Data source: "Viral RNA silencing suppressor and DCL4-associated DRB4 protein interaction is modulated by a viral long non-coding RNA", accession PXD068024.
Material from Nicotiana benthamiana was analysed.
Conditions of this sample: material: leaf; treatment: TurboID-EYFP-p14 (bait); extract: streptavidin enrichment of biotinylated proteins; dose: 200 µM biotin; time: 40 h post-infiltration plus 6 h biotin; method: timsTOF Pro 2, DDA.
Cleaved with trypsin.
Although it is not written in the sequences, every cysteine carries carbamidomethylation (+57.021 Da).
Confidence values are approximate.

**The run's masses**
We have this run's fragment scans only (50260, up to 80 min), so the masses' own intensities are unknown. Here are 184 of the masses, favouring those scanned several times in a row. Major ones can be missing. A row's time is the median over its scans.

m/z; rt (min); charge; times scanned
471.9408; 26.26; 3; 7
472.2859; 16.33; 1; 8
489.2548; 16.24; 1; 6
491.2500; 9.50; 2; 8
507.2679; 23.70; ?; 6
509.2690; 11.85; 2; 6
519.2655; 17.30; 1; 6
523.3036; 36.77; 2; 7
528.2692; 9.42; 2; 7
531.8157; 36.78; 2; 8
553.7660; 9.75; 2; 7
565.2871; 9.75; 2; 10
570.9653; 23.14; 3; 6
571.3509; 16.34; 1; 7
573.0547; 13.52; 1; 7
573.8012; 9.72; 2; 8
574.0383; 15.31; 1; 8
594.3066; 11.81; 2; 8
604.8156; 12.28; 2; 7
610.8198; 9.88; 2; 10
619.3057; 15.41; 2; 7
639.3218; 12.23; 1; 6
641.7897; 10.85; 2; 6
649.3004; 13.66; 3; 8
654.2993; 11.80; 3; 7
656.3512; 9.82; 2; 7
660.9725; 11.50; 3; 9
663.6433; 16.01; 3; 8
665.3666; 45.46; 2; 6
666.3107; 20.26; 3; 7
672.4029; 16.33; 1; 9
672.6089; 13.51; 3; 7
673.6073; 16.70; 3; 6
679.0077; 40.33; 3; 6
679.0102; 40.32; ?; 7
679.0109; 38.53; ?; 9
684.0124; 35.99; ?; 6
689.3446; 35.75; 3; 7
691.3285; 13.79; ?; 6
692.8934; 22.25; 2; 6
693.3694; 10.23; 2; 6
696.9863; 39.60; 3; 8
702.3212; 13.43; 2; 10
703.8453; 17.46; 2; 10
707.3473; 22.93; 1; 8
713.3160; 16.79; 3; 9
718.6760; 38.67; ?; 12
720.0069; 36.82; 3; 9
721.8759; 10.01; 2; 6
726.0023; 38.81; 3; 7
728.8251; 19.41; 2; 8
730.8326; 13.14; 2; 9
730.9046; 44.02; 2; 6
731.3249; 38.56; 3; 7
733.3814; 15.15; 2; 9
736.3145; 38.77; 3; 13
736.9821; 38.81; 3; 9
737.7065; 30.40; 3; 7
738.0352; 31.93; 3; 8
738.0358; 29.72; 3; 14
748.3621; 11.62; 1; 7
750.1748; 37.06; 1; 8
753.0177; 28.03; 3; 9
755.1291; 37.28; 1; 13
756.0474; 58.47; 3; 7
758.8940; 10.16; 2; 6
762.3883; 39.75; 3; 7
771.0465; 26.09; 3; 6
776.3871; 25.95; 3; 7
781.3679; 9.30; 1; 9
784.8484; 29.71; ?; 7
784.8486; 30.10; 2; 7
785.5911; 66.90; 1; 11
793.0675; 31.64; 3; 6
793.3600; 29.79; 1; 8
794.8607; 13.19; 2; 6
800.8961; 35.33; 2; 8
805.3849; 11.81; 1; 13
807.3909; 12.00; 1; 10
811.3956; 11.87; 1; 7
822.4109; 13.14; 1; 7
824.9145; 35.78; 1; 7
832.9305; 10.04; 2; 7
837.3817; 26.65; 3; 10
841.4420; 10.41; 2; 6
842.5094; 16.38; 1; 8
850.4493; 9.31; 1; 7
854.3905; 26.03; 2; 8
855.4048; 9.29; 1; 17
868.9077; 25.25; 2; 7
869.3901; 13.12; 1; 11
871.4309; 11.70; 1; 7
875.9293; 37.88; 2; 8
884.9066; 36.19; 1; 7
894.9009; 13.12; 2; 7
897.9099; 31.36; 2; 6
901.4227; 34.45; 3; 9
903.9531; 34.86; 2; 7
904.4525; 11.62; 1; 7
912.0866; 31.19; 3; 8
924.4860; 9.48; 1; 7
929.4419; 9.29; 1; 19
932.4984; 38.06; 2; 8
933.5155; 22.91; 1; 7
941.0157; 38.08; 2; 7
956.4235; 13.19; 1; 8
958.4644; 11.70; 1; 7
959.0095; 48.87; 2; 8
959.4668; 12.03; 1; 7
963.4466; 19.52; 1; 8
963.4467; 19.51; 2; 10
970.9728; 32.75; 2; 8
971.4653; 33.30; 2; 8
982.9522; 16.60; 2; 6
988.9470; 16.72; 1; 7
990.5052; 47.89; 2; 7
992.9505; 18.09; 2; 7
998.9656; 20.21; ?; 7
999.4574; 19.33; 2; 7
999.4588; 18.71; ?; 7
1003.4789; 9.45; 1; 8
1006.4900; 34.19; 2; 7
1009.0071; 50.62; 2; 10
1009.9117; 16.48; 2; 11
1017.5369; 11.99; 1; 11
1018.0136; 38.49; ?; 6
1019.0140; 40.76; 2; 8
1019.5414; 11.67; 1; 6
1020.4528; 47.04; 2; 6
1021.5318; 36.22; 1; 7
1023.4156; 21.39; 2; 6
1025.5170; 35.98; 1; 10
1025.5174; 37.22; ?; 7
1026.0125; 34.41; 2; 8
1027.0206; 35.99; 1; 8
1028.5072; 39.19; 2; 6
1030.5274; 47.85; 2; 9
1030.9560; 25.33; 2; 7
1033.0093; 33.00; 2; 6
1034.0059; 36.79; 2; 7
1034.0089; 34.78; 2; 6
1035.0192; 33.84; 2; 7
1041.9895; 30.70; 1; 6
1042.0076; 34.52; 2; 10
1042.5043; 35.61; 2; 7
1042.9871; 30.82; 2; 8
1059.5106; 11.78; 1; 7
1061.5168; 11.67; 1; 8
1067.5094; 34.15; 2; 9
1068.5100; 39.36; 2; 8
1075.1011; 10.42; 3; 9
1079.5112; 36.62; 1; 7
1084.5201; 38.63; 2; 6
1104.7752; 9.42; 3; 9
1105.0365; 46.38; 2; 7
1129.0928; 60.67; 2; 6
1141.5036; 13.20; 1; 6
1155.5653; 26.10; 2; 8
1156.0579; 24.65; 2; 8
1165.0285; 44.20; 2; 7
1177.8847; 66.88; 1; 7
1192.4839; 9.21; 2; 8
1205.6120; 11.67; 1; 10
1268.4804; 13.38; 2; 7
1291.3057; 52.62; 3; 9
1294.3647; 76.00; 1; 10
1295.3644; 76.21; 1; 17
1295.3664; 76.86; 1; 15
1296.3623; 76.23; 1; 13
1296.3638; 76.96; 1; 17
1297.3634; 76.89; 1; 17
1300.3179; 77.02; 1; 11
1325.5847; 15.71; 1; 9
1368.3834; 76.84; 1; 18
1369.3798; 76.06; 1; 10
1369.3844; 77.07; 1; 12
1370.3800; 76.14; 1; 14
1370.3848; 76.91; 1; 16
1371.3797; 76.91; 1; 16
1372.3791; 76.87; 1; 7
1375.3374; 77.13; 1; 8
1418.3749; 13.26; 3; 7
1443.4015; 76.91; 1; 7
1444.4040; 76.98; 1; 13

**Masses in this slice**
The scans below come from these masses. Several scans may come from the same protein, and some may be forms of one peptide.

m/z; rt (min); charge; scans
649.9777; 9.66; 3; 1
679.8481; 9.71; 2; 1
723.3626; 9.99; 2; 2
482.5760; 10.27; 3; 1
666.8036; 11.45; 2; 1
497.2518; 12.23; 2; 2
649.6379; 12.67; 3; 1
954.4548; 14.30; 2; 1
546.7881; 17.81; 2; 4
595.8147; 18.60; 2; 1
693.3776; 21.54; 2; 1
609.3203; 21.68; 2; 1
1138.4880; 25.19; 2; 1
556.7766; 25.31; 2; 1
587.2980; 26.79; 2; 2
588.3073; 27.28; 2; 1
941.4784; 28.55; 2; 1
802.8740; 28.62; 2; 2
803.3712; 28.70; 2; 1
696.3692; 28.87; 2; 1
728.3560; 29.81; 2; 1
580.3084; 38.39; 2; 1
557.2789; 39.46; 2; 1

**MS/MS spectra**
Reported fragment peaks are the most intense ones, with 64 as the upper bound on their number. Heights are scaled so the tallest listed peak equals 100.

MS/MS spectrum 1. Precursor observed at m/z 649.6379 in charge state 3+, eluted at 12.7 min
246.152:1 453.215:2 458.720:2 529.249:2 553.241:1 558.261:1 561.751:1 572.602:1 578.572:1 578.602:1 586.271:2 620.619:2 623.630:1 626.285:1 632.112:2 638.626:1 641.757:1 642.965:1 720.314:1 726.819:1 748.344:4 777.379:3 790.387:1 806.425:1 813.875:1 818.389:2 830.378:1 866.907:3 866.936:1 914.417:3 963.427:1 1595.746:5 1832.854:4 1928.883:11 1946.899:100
Matched peaks:
- 777.379: y8
- 914.417: y9
- 748.344: y14(2+)
- 1832.854: y17
- 813.875: b15(2+)
- 720.314: b13-17(2+)
- 1946.899: prec
ID: NTHVYAFAEHGNDLGSSK
Estimated confidence: 0.90
Protein: Protein TOC75-3, chloroplastic (LOC104228787, A0A1U7WM21, Nicotiana sylvestris)

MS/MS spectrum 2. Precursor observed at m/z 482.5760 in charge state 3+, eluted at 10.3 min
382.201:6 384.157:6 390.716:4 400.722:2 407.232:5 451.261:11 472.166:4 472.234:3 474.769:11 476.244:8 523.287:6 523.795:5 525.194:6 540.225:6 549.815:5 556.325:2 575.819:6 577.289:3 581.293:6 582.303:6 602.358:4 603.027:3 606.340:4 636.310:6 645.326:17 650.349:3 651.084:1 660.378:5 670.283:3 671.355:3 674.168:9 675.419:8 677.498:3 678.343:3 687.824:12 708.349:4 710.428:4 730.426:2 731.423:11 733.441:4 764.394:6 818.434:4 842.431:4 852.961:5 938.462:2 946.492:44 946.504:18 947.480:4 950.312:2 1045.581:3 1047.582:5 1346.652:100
Matched peaks:
- 730.426: y6
- 946.492: y8
- 1045.581: y9
- 523.287: y9(2+)
- 645.326: y11(2+)
- 1346.652: y12
- 636.310: b12(2+)
- 842.431: y7-17
ID: VGEDVSEANLEKR
Estimated confidence: 0.85
Not ruled out: other, 0.15
Protein: Serine/threonine-protein kinase pakA-like (LOC104216817, A0A1U7VJZ0, Nicotiana sylvestris)

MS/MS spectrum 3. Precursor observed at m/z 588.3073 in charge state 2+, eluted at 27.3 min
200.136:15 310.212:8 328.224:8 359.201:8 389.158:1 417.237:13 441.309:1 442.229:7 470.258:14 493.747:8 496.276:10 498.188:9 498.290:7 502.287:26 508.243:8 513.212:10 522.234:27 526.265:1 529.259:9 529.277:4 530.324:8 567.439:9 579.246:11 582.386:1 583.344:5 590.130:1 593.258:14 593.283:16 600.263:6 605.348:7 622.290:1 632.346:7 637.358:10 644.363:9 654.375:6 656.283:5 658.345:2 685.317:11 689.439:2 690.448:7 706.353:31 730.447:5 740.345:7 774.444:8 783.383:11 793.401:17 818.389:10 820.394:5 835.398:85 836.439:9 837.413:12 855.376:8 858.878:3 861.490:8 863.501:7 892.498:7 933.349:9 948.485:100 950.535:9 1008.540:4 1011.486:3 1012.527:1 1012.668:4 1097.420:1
Matched peaks:
- 522.234: y4
- 593.283: y5
- 706.353: y6
- 835.398: y7
- 948.485: y8
- 470.258: b4
- 583.344: b5
- 654.375: b6
- 637.358: b6-17
- 836.439: b8-18
- 200.136: a2
ID: NILELAAEM(ox)R
Estimated confidence: 0.99
Protein: Protein TOC75-3, chloroplastic (LOC104228787, A0A1U7WM21, Nicotiana sylvestris)

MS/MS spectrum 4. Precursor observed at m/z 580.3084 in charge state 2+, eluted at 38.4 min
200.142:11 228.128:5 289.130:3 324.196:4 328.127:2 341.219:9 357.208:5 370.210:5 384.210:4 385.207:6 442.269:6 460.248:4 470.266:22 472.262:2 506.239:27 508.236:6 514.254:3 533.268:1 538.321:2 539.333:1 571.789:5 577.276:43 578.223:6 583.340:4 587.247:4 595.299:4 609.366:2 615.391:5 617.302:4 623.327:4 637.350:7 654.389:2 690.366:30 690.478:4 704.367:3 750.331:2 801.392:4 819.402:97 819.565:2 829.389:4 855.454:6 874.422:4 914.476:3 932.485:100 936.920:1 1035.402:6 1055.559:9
Against scan 3, this peptide measures about 16.00 Da lighter. Recurring here: that scan's b4, b5 and b6. Shifted by that mass: that scan's y4 to 506.239, y5 to 577.276, y6 to 690.366, y7 to 819.402, y8 to 932.485.
Matched peaks:
- 506.239: y4
- 577.276: y5
- 690.366: y6
- 819.402: y7
- 932.485: y8
- 341.219: b3
- 470.266: b4
- 583.340: b5
- 654.389: b6
- 289.130: y2-17
- 801.392: y7-18
- 914.476: y8-18
- 324.196: b3-17
- 637.350: b6-17
- 200.142: a2
- 442.269: a4
- 571.789: prec-17(2+)
- 385.207: internal ELAA
ID: NILELAAEMR
Estimated confidence: 0.99
Protein: Protein TOC75-3, chloroplastic (LOC104228787, A0A1U7WM21, Nicotiana sylvestris)

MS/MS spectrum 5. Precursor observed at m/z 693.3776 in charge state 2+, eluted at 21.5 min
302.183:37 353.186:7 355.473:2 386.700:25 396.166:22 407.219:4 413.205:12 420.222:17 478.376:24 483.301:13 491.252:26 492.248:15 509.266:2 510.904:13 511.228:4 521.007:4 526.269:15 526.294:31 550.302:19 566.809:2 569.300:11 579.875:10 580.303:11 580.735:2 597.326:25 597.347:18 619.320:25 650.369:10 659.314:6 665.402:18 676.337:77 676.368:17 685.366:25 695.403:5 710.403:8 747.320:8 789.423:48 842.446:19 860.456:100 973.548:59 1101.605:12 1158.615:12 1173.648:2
Matched peaks:
- 420.222: y4
- 491.252: y5
- 619.320: y6
- 676.337: y7
- 789.423: y8
- 860.456: y9
- 973.548: y10
- 1101.605: y11
- 1158.615: y12
- 526.294: b5
- 597.326: b6
- 659.314: y7-17
- 386.700: y8-17(2+)
- 842.446: y9-18
- 509.266: b5-17
- 580.303: b6-17
ID: NLGQLAIGQASASR
Estimated confidence: 0.99
Protein: Exocyst complex component (LOC104232526, A0A1U7WVY9, Nicotiana sylvestris)

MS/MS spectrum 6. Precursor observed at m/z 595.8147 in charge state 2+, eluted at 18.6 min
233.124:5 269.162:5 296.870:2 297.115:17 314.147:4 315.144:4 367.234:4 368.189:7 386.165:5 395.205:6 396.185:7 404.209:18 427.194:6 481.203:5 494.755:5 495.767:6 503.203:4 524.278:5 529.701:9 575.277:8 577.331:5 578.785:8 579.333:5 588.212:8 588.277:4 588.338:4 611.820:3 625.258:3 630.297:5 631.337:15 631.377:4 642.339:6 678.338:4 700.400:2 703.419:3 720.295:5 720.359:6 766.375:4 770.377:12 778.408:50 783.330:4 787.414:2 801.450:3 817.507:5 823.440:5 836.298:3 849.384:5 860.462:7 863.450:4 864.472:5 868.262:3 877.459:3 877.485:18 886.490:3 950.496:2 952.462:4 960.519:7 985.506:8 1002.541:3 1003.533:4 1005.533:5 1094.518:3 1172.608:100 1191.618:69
Matched peaks:
- 404.209: y4
- 631.337: y6
- 778.408: y7
- 877.485: y8
- 1005.533: y9
- 314.147: b3
- 787.414: b7
- 860.462: y8-17
- 494.755: y9-17(2+)
- 297.115: b3-17
- 395.205: b4-18
- 396.185: b4-17
- 770.377: b7-17
ID: QGQVFNIEAGK
Estimated confidence: 0.99
Protein: Protein TOC75-3, chloroplastic (LOC104228787, A0A1U7WM21, Nicotiana sylvestris)

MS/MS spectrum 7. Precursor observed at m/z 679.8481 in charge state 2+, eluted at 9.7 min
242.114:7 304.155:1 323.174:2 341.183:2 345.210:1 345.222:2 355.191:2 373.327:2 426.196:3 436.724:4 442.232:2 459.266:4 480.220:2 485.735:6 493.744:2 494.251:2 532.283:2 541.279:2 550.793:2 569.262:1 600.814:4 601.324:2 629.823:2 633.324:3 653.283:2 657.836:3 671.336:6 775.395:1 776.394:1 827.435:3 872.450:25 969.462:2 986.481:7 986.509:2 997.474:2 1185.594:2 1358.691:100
Matched peaks:
- 532.283: y4
- 775.395: y6
- 872.450: y7
- 436.724: y7(2+)
- 986.481: y8
- 493.744: y8(2+)
- 600.814: y10(2+)
- 827.435: b8
- 969.462: y8-17
- 541.279: y9-18(2+)
- 242.114: b3-18
- 355.191: b4-18
- 671.336: prec-17(2+)
- 1358.691: prec
- 341.183: internal PKD
- 776.394: y6 13C
ID: GTTINPKDEVER
Estimated confidence: 0.90
Protein: Valine--tRNA ligase, mitochondrial 1 isoform X1 (LOC107793466, A0AC58SPN9, Nicotiana tabacum)

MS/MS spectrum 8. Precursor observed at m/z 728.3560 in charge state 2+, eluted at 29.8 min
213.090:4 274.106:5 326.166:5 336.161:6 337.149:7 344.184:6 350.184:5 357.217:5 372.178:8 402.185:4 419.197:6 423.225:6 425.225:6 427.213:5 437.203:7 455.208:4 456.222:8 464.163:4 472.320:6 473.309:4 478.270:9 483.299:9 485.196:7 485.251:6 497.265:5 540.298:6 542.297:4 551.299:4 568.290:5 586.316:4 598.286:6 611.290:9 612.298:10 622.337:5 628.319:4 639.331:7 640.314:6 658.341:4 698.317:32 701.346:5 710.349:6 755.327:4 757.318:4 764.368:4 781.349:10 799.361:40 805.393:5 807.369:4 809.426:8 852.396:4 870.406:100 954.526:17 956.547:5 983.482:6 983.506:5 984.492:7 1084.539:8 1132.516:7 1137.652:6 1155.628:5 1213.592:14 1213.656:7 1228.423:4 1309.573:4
Matched peaks:
- 423.225: y3
- 611.290: y5
- 698.317: y6
- 799.361: y7
- 870.406: y8
- 983.482: y9
- 1084.539: y10
- 1213.592: y11
- 372.178: b3
- 586.316: b5
- 1309.573: b12
- 781.349: y7-18
- 852.396: y8-18
- 598.286: y11-18(2+)
- 455.208: b4-18
- 568.290: b5-18
- 639.331: b6-18
- 344.184: a3
- 984.492: y9 13C
ID: ELETLATSGMFEK
Estimated confidence: 0.99
Protein: Protein TOC75-3, chloroplastic (LOC104228787, A0A1U7WM21, Nicotiana sylvestris)

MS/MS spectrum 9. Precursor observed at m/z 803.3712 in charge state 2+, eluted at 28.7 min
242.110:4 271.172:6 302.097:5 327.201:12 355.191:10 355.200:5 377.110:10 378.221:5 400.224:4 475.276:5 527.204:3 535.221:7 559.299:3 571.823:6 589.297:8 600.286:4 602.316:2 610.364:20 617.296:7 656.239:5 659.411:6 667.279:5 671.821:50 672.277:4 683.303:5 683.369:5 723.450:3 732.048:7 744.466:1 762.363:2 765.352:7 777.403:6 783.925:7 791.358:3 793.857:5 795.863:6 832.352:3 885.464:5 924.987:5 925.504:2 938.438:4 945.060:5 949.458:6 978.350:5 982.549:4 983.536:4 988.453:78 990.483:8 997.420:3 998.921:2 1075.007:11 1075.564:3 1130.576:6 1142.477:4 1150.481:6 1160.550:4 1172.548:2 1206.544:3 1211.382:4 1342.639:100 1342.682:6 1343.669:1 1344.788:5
Matched peaks:
- 602.316: y6
- 762.363: y7
- 988.453: y9
- 1342.639: y13
- 671.821: y13(2+)
- 617.296: b6
- 271.172: y2-17
- 589.297: a6
- 793.857: prec-18(2+)
- 355.200: internal PSGI
ID: DFPSGIPECGADALR with an M+1 precursor
Estimated confidence: 0.30
Not ruled out: other, 0.70
Protein: Valine--tRNA ligase, mitochondrial 1 isoform X1 (LOC107793466, A0AC58SPN9, Nicotiana tabacum), if the peptide is right

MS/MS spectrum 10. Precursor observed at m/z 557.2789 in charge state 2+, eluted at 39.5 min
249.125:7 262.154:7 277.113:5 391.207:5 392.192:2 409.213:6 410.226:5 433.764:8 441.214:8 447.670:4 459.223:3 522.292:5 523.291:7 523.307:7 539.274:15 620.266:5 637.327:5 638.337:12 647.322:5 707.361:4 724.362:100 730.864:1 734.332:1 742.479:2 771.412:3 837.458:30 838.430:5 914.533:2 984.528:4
Matched peaks:
- 262.154: y2
- 409.213: y3
- 637.327: y5
- 724.362: y6
- 837.458: y7
- 984.528: y8
- 277.113: b2
- 391.207: y3-18
- 392.192: y3-17
- 410.226: y7-18(2+)
- 459.223: b4-18
- 249.125: a2
ID: EFLSDIFSR
Estimated confidence: 0.99
Protein: Serine/threonine-protein kinase pakA-like (LOC104216817, A0A1U7VJZ0, Nicotiana sylvestris)

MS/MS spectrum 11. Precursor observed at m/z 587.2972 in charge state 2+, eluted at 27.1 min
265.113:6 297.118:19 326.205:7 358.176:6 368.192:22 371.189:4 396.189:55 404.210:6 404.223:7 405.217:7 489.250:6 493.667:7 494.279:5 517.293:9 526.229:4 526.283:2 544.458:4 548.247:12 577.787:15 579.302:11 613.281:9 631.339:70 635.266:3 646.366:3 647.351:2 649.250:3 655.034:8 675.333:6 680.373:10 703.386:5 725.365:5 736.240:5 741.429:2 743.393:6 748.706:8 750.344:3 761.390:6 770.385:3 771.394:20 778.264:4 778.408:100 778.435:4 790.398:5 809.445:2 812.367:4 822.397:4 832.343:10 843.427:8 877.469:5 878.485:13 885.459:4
Against scan 6, this peptide measures about 17.04 Da lighter. The peaks in common include that scan's y4, y6, y7 and y8. Moved by the same mass: scan 6's b3 to 297.118, b7 to 770.385.
Matched peaks:
- 404.210: y4
- 517.293: y5
- 631.339: y6
- 778.408: y7
- 877.469: y8
- 297.118: b3
- 396.189: b4
- 770.385: b7
- 761.390: y7-17
- 526.229: b5-17
- 368.192: a4
- 371.189: internal IEAG
ID: (pyro)-QGQVFNIEAGK
Estimated confidence: 0.99
Protein: Protein TOC75-3, chloroplastic (LOC104228787, A0A1U7WM21, Nicotiana sylvestris)

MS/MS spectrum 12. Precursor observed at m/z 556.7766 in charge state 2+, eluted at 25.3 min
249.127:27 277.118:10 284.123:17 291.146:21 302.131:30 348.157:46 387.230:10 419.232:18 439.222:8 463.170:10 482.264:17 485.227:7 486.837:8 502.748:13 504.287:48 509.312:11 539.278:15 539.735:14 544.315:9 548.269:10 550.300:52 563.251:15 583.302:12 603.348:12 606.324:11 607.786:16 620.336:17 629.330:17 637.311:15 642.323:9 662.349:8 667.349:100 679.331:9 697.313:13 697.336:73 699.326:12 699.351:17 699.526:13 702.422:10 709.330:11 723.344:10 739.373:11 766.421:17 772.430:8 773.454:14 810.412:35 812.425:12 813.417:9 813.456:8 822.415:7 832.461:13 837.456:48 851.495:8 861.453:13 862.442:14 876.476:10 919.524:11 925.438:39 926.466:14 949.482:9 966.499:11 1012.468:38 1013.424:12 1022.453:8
Matched peaks:
- 550.300: y4
- 697.336: y5
- 810.412: y6
- 925.438: y7
- 1012.468: y8
- 302.131: b3
- 709.330: b6
- 822.415: b7
- 679.331: y5-18
- 284.123: b3-18
ID: VSDIM(ox)FLDR with an M+1 precursor
Estimated confidence: 0.99
Protein: Protein TOC75-3, chloroplastic (LOC104228787, A0A1U7WM21, Nicotiana sylvestris)

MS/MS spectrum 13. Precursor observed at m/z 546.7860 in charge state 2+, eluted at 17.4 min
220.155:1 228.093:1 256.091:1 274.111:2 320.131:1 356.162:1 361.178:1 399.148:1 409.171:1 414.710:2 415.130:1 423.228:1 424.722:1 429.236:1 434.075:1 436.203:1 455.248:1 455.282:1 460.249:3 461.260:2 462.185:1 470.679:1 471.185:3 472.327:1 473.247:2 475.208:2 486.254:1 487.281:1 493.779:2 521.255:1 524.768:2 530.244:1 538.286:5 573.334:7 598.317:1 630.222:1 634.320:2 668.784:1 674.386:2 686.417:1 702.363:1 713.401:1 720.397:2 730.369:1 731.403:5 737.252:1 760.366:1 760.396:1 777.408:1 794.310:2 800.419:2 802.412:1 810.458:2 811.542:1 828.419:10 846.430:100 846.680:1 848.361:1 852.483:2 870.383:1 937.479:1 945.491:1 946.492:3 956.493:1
Matched peaks:
- 361.178: y3
- 460.249: y4
- 573.334: y5
- 674.386: y6
- 731.403: y7
- 846.430: y8
- 945.491: y9
- 473.247: y9(2+)
- 713.401: y7-18
- 828.419: y8-18
- 414.710: y8-18(2+)
ID: FVN(deam)GTIVGER
Estimated confidence: 0.99
Protein: Protein TOC75-3, chloroplastic (LOC104228787, A0A1U7WM21, Nicotiana sylvestris)

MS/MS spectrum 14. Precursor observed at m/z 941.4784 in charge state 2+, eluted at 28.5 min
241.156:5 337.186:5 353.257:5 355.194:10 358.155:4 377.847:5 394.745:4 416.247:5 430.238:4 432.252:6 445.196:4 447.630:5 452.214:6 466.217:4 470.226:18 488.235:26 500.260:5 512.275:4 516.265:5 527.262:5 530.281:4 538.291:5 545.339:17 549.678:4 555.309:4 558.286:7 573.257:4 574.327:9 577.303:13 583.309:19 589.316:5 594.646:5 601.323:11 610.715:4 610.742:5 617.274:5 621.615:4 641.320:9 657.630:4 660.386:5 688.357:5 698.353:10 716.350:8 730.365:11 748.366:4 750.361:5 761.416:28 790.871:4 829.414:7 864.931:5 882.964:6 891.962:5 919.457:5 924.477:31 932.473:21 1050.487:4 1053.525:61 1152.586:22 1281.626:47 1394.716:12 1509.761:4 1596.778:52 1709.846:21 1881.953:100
Matched peaks:
- 432.252: y3
- 545.339: y4
- 761.416: y6
- 924.477: y7
- 1053.525: y8
- 527.262: y8(2+)
- 1152.586: y9
- 1281.626: y10
- 641.320: y10(2+)
- 1394.716: y11
- 1509.761: y12
- 1596.778: y13
- 1709.846: y14
- 488.235: b5
- 601.323: b6
- 730.365: b7
- 829.414: b8
- 355.194: b4-18
- 470.226: b5-18
- 583.309: b6-18
- 932.473: prec-18(2+)
- 1881.953: prec
- 445.196: internal SDIE
ID: TAISDIEVEYTDIKER
Estimated confidence: 0.99
Protein: Valine--tRNA ligase, mitochondrial 1 isoform X1 (LOC107793466, A0AC58SPN9, Nicotiana tabacum)

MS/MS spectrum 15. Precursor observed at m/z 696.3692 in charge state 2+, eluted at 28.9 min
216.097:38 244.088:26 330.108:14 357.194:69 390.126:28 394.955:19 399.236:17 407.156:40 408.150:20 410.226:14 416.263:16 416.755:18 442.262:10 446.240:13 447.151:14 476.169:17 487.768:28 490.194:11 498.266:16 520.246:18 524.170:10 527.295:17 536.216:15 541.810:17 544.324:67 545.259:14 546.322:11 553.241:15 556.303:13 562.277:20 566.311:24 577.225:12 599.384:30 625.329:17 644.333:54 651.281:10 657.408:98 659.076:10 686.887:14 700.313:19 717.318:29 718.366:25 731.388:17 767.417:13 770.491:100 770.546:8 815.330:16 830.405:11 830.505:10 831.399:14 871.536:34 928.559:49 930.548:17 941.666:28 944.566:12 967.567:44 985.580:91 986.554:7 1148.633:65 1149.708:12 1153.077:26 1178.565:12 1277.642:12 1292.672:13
Matched peaks:
- 416.263: y3
- 544.324: y4
- 657.408: y5
- 770.491: y6
- 871.536: y7
- 928.559: y8
- 985.580: y9
- 1148.633: y10
- 407.156: b3
- 399.236: y3-17
- 527.295: y4-17
- 967.567: y9-18
- 566.311: y10-17(2+)
- 390.126: b3-17
- 447.151: b4-17
- 717.318: b7-18
- 830.405: b8-18
- 831.399: b8-17
- 216.097: a2
ID: NEYGGTILQQLR
Estimated confidence: 0.99
Protein: Valine--tRNA ligase, mitochondrial 1 isoform X1 (LOC107793466, A0AC58SPN9, Nicotiana tabacum)

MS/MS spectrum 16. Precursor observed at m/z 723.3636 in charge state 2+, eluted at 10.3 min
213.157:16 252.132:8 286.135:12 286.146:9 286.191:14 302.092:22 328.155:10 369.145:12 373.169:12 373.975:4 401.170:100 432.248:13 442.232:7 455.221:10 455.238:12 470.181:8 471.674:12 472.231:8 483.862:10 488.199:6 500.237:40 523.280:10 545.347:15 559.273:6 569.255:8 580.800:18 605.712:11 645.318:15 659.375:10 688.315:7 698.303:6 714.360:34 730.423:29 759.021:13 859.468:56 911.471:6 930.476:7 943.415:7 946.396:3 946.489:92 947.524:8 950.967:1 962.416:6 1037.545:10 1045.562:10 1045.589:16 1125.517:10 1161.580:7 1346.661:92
Same neutral mass as scan 2, at another charge and at about the same time. The peaks in common include that scan's y6, y8, y9, y9(2+), y11(2+) and y12.
Matched peaks:
- 432.248: y3
- 545.347: y4
- 659.375: y5
- 730.423: y6
- 859.468: y7
- 946.489: y8
- 1045.562: y9
- 523.280: y9(2+)
- 580.800: y10(2+)
- 645.318: y11(2+)
- 1346.661: y12
- 286.135: b3
- 401.170: b4
- 500.237: b5
- 286.191: y2-17
- 569.255: b6-18
- 698.303: b7-18
- 1125.517: b11-18
- 373.169: a4
- 714.360: prec-18(2+)
ID: VGEDVSEANLEKR
Estimated confidence: 0.99
Protein: Serine/threonine-protein kinase pakA-like (LOC104216817, A0A1U7VJZ0, Nicotiana sylvestris)

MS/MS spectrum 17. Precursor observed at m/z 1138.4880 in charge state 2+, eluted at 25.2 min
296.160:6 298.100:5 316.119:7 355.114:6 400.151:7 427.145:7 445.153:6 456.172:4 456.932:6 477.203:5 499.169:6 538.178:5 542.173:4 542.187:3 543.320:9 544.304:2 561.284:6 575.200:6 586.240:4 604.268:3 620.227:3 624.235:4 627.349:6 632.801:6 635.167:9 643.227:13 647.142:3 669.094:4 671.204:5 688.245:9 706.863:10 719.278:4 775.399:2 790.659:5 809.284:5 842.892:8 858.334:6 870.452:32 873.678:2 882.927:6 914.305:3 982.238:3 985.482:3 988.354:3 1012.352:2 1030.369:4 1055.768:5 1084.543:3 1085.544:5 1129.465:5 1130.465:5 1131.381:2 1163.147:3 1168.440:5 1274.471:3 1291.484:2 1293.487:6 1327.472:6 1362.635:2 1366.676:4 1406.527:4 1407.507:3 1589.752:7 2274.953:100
Matched peaks:
- 543.320: y5
- 870.452: y8
- 985.482: y9
- 1084.543: y10
- 1362.635: y12
- 316.119: b3
- 445.153: b4
- 688.245: b6
- 1291.484: b11
- 1406.527: b12
- 842.892: y15-18(2+)
- 298.100: b3-18
- 427.145: b4-18
- 671.204: b6-17
- 1012.352: b9-17
- 1274.471: b11-17
- 1129.465: prec-18(2+)
- 456.172: internal NPED
ID: EGEEENPEDYVDPETPLGEK
Estimated confidence: 0.90
Protein: Valine--tRNA ligase, mitochondrial 1 isoform X1 (LOC107793466, A0AC58SPN9, Nicotiana tabacum)

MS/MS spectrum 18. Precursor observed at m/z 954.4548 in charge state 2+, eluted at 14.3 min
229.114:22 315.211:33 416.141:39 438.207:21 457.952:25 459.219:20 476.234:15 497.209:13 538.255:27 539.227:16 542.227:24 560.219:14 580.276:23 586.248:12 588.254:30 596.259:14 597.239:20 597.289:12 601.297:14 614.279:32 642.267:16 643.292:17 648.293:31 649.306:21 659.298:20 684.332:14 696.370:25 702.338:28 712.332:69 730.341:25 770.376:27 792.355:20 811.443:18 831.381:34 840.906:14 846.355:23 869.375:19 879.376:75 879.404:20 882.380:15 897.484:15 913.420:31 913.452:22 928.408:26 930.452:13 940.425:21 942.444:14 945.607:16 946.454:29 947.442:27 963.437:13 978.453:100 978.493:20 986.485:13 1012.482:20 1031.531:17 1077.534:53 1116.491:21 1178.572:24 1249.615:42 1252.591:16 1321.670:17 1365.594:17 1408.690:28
Matched peaks:
- 648.293: y6
- 792.355: y8
- 879.376: y9
- 978.453: y10
- 1077.534: y11
- 1178.572: y12
- 1249.615: y13
- 229.114: b2
- 588.254: b6
- 659.298: b7
- 730.341: b8
- 831.381: b9
- 930.452: b10
- 642.267: b7-17
- 712.332: b8-18
- 913.420: b10-17
- 1012.482: b11-17
- 702.338: a8
ID: VEASNSAATVVSGSSDMPAK
Estimated confidence: 0.90
Protein: Serine/threonine-protein kinase pakA-like (LOC104216817, A0A1U7VJZ0, Nicotiana sylvestris)

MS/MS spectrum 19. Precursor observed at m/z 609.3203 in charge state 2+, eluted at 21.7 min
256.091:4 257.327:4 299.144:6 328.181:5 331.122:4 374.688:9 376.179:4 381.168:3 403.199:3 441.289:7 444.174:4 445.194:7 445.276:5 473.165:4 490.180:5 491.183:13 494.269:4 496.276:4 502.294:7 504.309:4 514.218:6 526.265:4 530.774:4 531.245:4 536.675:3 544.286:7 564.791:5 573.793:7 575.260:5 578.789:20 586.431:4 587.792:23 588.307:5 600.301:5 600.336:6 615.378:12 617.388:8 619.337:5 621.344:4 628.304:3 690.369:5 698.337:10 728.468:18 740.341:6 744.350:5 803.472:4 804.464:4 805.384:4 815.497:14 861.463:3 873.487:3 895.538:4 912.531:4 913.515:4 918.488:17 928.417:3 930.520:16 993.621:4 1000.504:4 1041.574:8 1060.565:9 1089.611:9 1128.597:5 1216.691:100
Matched peaks:
- 445.276: y4
- 502.294: y5
- 615.378: y6
- 728.468: y7
- 815.497: y8
- 930.520: y9
- 573.793: y11(2+)
- 490.180: b5
- 912.531: y9-18
- 913.515: y9-17
- 1041.574: y10-18
- 1128.597: y11-18
- 564.791: y11-18(2+)
- 698.337: b7-18
- 445.194: internal EDSI
ID: ASEDSILGQGLK
Estimated confidence: 0.90
Not ruled out: ASEDSLLGQGLK, 0.05
Protein: Uncharacterized protein LOC104246216 (LOC104246216, A0A1U7YAY6, Nicotiana sylvestris)

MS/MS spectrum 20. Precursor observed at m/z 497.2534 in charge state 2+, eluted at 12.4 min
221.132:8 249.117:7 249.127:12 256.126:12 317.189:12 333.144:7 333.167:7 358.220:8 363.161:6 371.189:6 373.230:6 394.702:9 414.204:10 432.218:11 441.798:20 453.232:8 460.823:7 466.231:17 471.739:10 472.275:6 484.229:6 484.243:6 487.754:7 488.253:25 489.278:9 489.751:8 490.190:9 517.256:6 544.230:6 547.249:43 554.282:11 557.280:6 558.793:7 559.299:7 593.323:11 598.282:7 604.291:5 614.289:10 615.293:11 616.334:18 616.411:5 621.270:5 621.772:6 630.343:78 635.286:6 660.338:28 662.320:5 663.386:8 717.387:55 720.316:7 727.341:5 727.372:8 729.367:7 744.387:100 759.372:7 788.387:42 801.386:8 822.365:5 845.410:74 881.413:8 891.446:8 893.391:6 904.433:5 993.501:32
Matched peaks:
- 630.343: y6
- 744.387: y7
- 891.446: y8
- 249.127: b2
- 363.161: b3
- 547.249: b5
- 727.372: y7-17
- 221.132: a2
- 487.754: prec-18(2+)
- 256.126: internal PSA
- 488.253: prec-18(2+) 13C
ID: TFNPSAVEK with an M+1 precursor
Estimated confidence: 0.85
Not ruled out: other, 0.15
Protein: Valine--tRNA ligase, mitochondrial 1 isoform X1 (LOC107793466, A0AC58SPN9, Nicotiana tabacum)

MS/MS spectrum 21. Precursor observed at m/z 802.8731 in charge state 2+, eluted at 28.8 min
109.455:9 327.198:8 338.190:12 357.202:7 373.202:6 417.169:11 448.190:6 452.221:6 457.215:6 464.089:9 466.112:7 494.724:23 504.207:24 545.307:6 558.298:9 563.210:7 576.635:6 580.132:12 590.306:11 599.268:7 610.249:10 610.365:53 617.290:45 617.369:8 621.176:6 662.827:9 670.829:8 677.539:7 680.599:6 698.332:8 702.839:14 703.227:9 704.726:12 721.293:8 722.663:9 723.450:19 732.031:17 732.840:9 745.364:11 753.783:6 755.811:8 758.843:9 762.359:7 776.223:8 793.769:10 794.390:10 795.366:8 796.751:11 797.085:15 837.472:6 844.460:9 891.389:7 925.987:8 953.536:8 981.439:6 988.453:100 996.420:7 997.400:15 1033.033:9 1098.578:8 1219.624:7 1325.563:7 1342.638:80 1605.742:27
Matched peaks:
- 545.307: y5
- 762.359: y7
- 891.389: y8
- 988.453: y9
- 494.724: y9(2+)
- 1342.638: y13
- 745.364: y14(2+)
- 504.207: b5
- 617.290: b6
- 662.827: y13-18(2+)
ID: DFPSGIPECGADALR
Estimated confidence: 0.99
Protein: Valine--tRNA ligase, mitochondrial 1 isoform X1 (LOC107793466, A0AC58SPN9, Nicotiana tabacum)

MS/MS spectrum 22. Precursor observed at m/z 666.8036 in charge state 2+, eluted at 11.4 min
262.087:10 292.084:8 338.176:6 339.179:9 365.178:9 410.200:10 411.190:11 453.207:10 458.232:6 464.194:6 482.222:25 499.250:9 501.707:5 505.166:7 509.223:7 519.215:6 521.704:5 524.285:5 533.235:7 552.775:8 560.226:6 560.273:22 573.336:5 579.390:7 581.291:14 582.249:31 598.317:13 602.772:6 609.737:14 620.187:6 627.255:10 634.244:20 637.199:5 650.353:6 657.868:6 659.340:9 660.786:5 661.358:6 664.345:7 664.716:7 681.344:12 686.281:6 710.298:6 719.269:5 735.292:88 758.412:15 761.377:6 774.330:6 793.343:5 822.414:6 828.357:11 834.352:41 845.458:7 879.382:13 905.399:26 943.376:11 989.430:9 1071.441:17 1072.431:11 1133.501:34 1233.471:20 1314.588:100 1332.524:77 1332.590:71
Matched peaks:
- 519.215: y4
- 634.244: y5
- 735.292: y6
- 834.352: y7
- 905.399: y8
- 453.207: y8(2+)
- 1133.501: y10
- 602.772: y11(2+)
- 499.250: b5
- 598.317: b6
- 501.707: y9-18(2+)
- 410.200: b4-18
- 411.190: b4-17
- 482.222: b5-17
- 581.291: b6-17
- 681.344: b7-18
ID: QALDAVTDDDNR
Estimated confidence: 0.99
Protein: Valine--tRNA ligase, mitochondrial 1 isoform X1 (LOC107793466, A0AC58SPN9, Nicotiana tabacum)
Probable second peptide in the scan: NM(ox)QDM(ox)VEDYR, charge 2, m/z 666.76; its peaks: b2 262.087, y4 582.249, y6 828.357, y7 943.376, y8 1071.441

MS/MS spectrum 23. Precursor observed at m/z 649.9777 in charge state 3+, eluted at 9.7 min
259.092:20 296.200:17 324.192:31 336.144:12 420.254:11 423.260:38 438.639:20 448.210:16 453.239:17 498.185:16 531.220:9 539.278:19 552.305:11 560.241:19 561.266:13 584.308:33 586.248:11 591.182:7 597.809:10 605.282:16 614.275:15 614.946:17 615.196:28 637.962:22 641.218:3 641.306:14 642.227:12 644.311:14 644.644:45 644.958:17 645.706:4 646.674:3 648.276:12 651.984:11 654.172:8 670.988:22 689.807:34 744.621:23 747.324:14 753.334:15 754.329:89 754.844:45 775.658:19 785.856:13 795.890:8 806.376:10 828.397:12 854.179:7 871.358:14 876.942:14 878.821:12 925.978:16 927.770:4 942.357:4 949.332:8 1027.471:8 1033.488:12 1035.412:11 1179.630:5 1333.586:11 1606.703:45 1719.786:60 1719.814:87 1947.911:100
Matched peaks:
- 1033.488: y8
- 689.807: y11(2+)
- 754.329: y12(2+)
- 1606.703: y13
- 1719.814: y14
- 828.397: b7
- 324.192: b3-18
- 423.260: b4-18
- 552.305: b5-18
- 1947.911: prec
ID: EVLVEEESEDENDKKR
Estimated confidence: 0.90
Protein: Uncharacterized protein LOC104246216 (LOC104246216, A0A1U7YAY6, Nicotiana sylvestris)

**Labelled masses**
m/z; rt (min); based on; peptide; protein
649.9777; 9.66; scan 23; EVLVEEESEDENDKKR; Uncharacterized protein LOC104246216 (A0A1U7YAY6)
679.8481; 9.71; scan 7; GTTINPKDEVER; Valine--tRNA ligase, mitochondrial 1 isoform X1 (A0AC58SPN9)
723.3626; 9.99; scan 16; VGEDVSEANLEKR; Serine/threonine-protein kinase pakA-like (A0A1U7VJZ0)
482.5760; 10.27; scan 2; VGEDVSEANLEKR; Serine/threonine-protein kinase pakA-like (A0A1U7VJZ0)
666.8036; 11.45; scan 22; QALDAVTDDDNR; Valine--tRNA ligase, mitochondrial 1 isoform X1 (A0AC58SPN9)
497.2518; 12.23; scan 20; TFNPSAVEK with an M+1 precursor; Valine--tRNA ligase, mitochondrial 1 isoform X1 (A0AC58SPN9)
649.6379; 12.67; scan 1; NTHVYAFAEHGNDLGSSK; Protein TOC75-3, chloroplastic (A0A1U7WM21)
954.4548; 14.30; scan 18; VEASNSAATVVSGSSDMPAK; Serine/threonine-protein kinase pakA-like (A0A1U7VJZ0)
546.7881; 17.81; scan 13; FVN(deam)GTIVGER; Protein TOC75-3, chloroplastic (A0A1U7WM21)
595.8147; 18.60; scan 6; QGQVFNIEAGK; Protein TOC75-3, chloroplastic (A0A1U7WM21)
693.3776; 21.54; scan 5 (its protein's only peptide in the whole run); NLGQLAIGQASASR; Exocyst complex component (A0A1U7WVY9) (rests on one peptide)
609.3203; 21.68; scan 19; ASEDSILGQGLK; Uncharacterized protein LOC104246216 (A0A1U7YAY6)
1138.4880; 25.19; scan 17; EGEEENPEDYVDPETPLGEK; Valine--tRNA ligase, mitochondrial 1 isoform X1 (A0AC58SPN9)
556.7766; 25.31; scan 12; VSDIM(ox)FLDR with an M+1 precursor; Protein TOC75-3, chloroplastic (A0A1U7WM21)
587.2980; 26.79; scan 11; (pyro)-QGQVFNIEAGK; Protein TOC75-3, chloroplastic (A0A1U7WM21)
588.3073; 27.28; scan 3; NILELAAEM(ox)R; Protein TOC75-3, chloroplastic (A0A1U7WM21)
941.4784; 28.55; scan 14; TAISDIEVEYTDIKER; Valine--tRNA ligase, mitochondrial 1 isoform X1 (A0AC58SPN9)
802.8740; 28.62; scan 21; DFPSGIPECGADALR; Valine--tRNA ligase, mitochondrial 1 isoform X1 (A0AC58SPN9)
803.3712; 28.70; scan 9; DFPSGIPECGADALR with an M+1 precursor (only a guess); Valine--tRNA ligase, mitochondrial 1 isoform X1 (A0AC58SPN9), if the peptide is right
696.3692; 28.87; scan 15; NEYGGTILQQLR; Valine--tRNA ligase, mitochondrial 1 isoform X1 (A0AC58SPN9)
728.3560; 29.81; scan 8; ELETLATSGMFEK; Protein TOC75-3, chloroplastic (A0A1U7WM21)
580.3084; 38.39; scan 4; NILELAAEMR; Protein TOC75-3, chloroplastic (A0A1U7WM21)
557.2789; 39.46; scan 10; EFLSDIFSR; Serine/threonine-protein kinase pakA-like (A0A1U7VJZ0)

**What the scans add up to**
- Scans 1, 3, 4, 6, 8, 11, 12 and 13: 6 peptides of Protein TOC75-3, chloroplastic (LOC104228787, A0A1U7WM21, Nicotiana sylvestris). These scans cover residues 164-172, 204-216, 392-402, 633-642, 728-737 and 742-759 of its 810 residues.
- Scans 2, 10, 16 and 18: 3 peptides of Serine/threonine-protein kinase pakA-like (LOC104216817, A0A1U7VJZ0, Nicotiana sylvestris). These scans cover residues 540-559, 718-730 and 825-833 of its 1295 residues.
- Scans 7, 14, 15, 17, 20, 21 and 22: 7 peptides of Valine--tRNA ligase, mitochondrial 1 isoform X1 (LOC107793466, A0AC58SPN9, Nicotiana tabacum). These scans cover residues 82-101, 111-119, 226-237, 288-303, 493-504, 715-729 and 1003-1014 of its 1078 residues. Scan 9 may belong here too.
- Scans 19 and 23: 2 peptides of Uncharacterized protein LOC104246216 (LOC104246216, A0A1U7YAY6, Nicotiana sylvestris). These scans cover residues 92-107 and 117-128 of its 513 residues.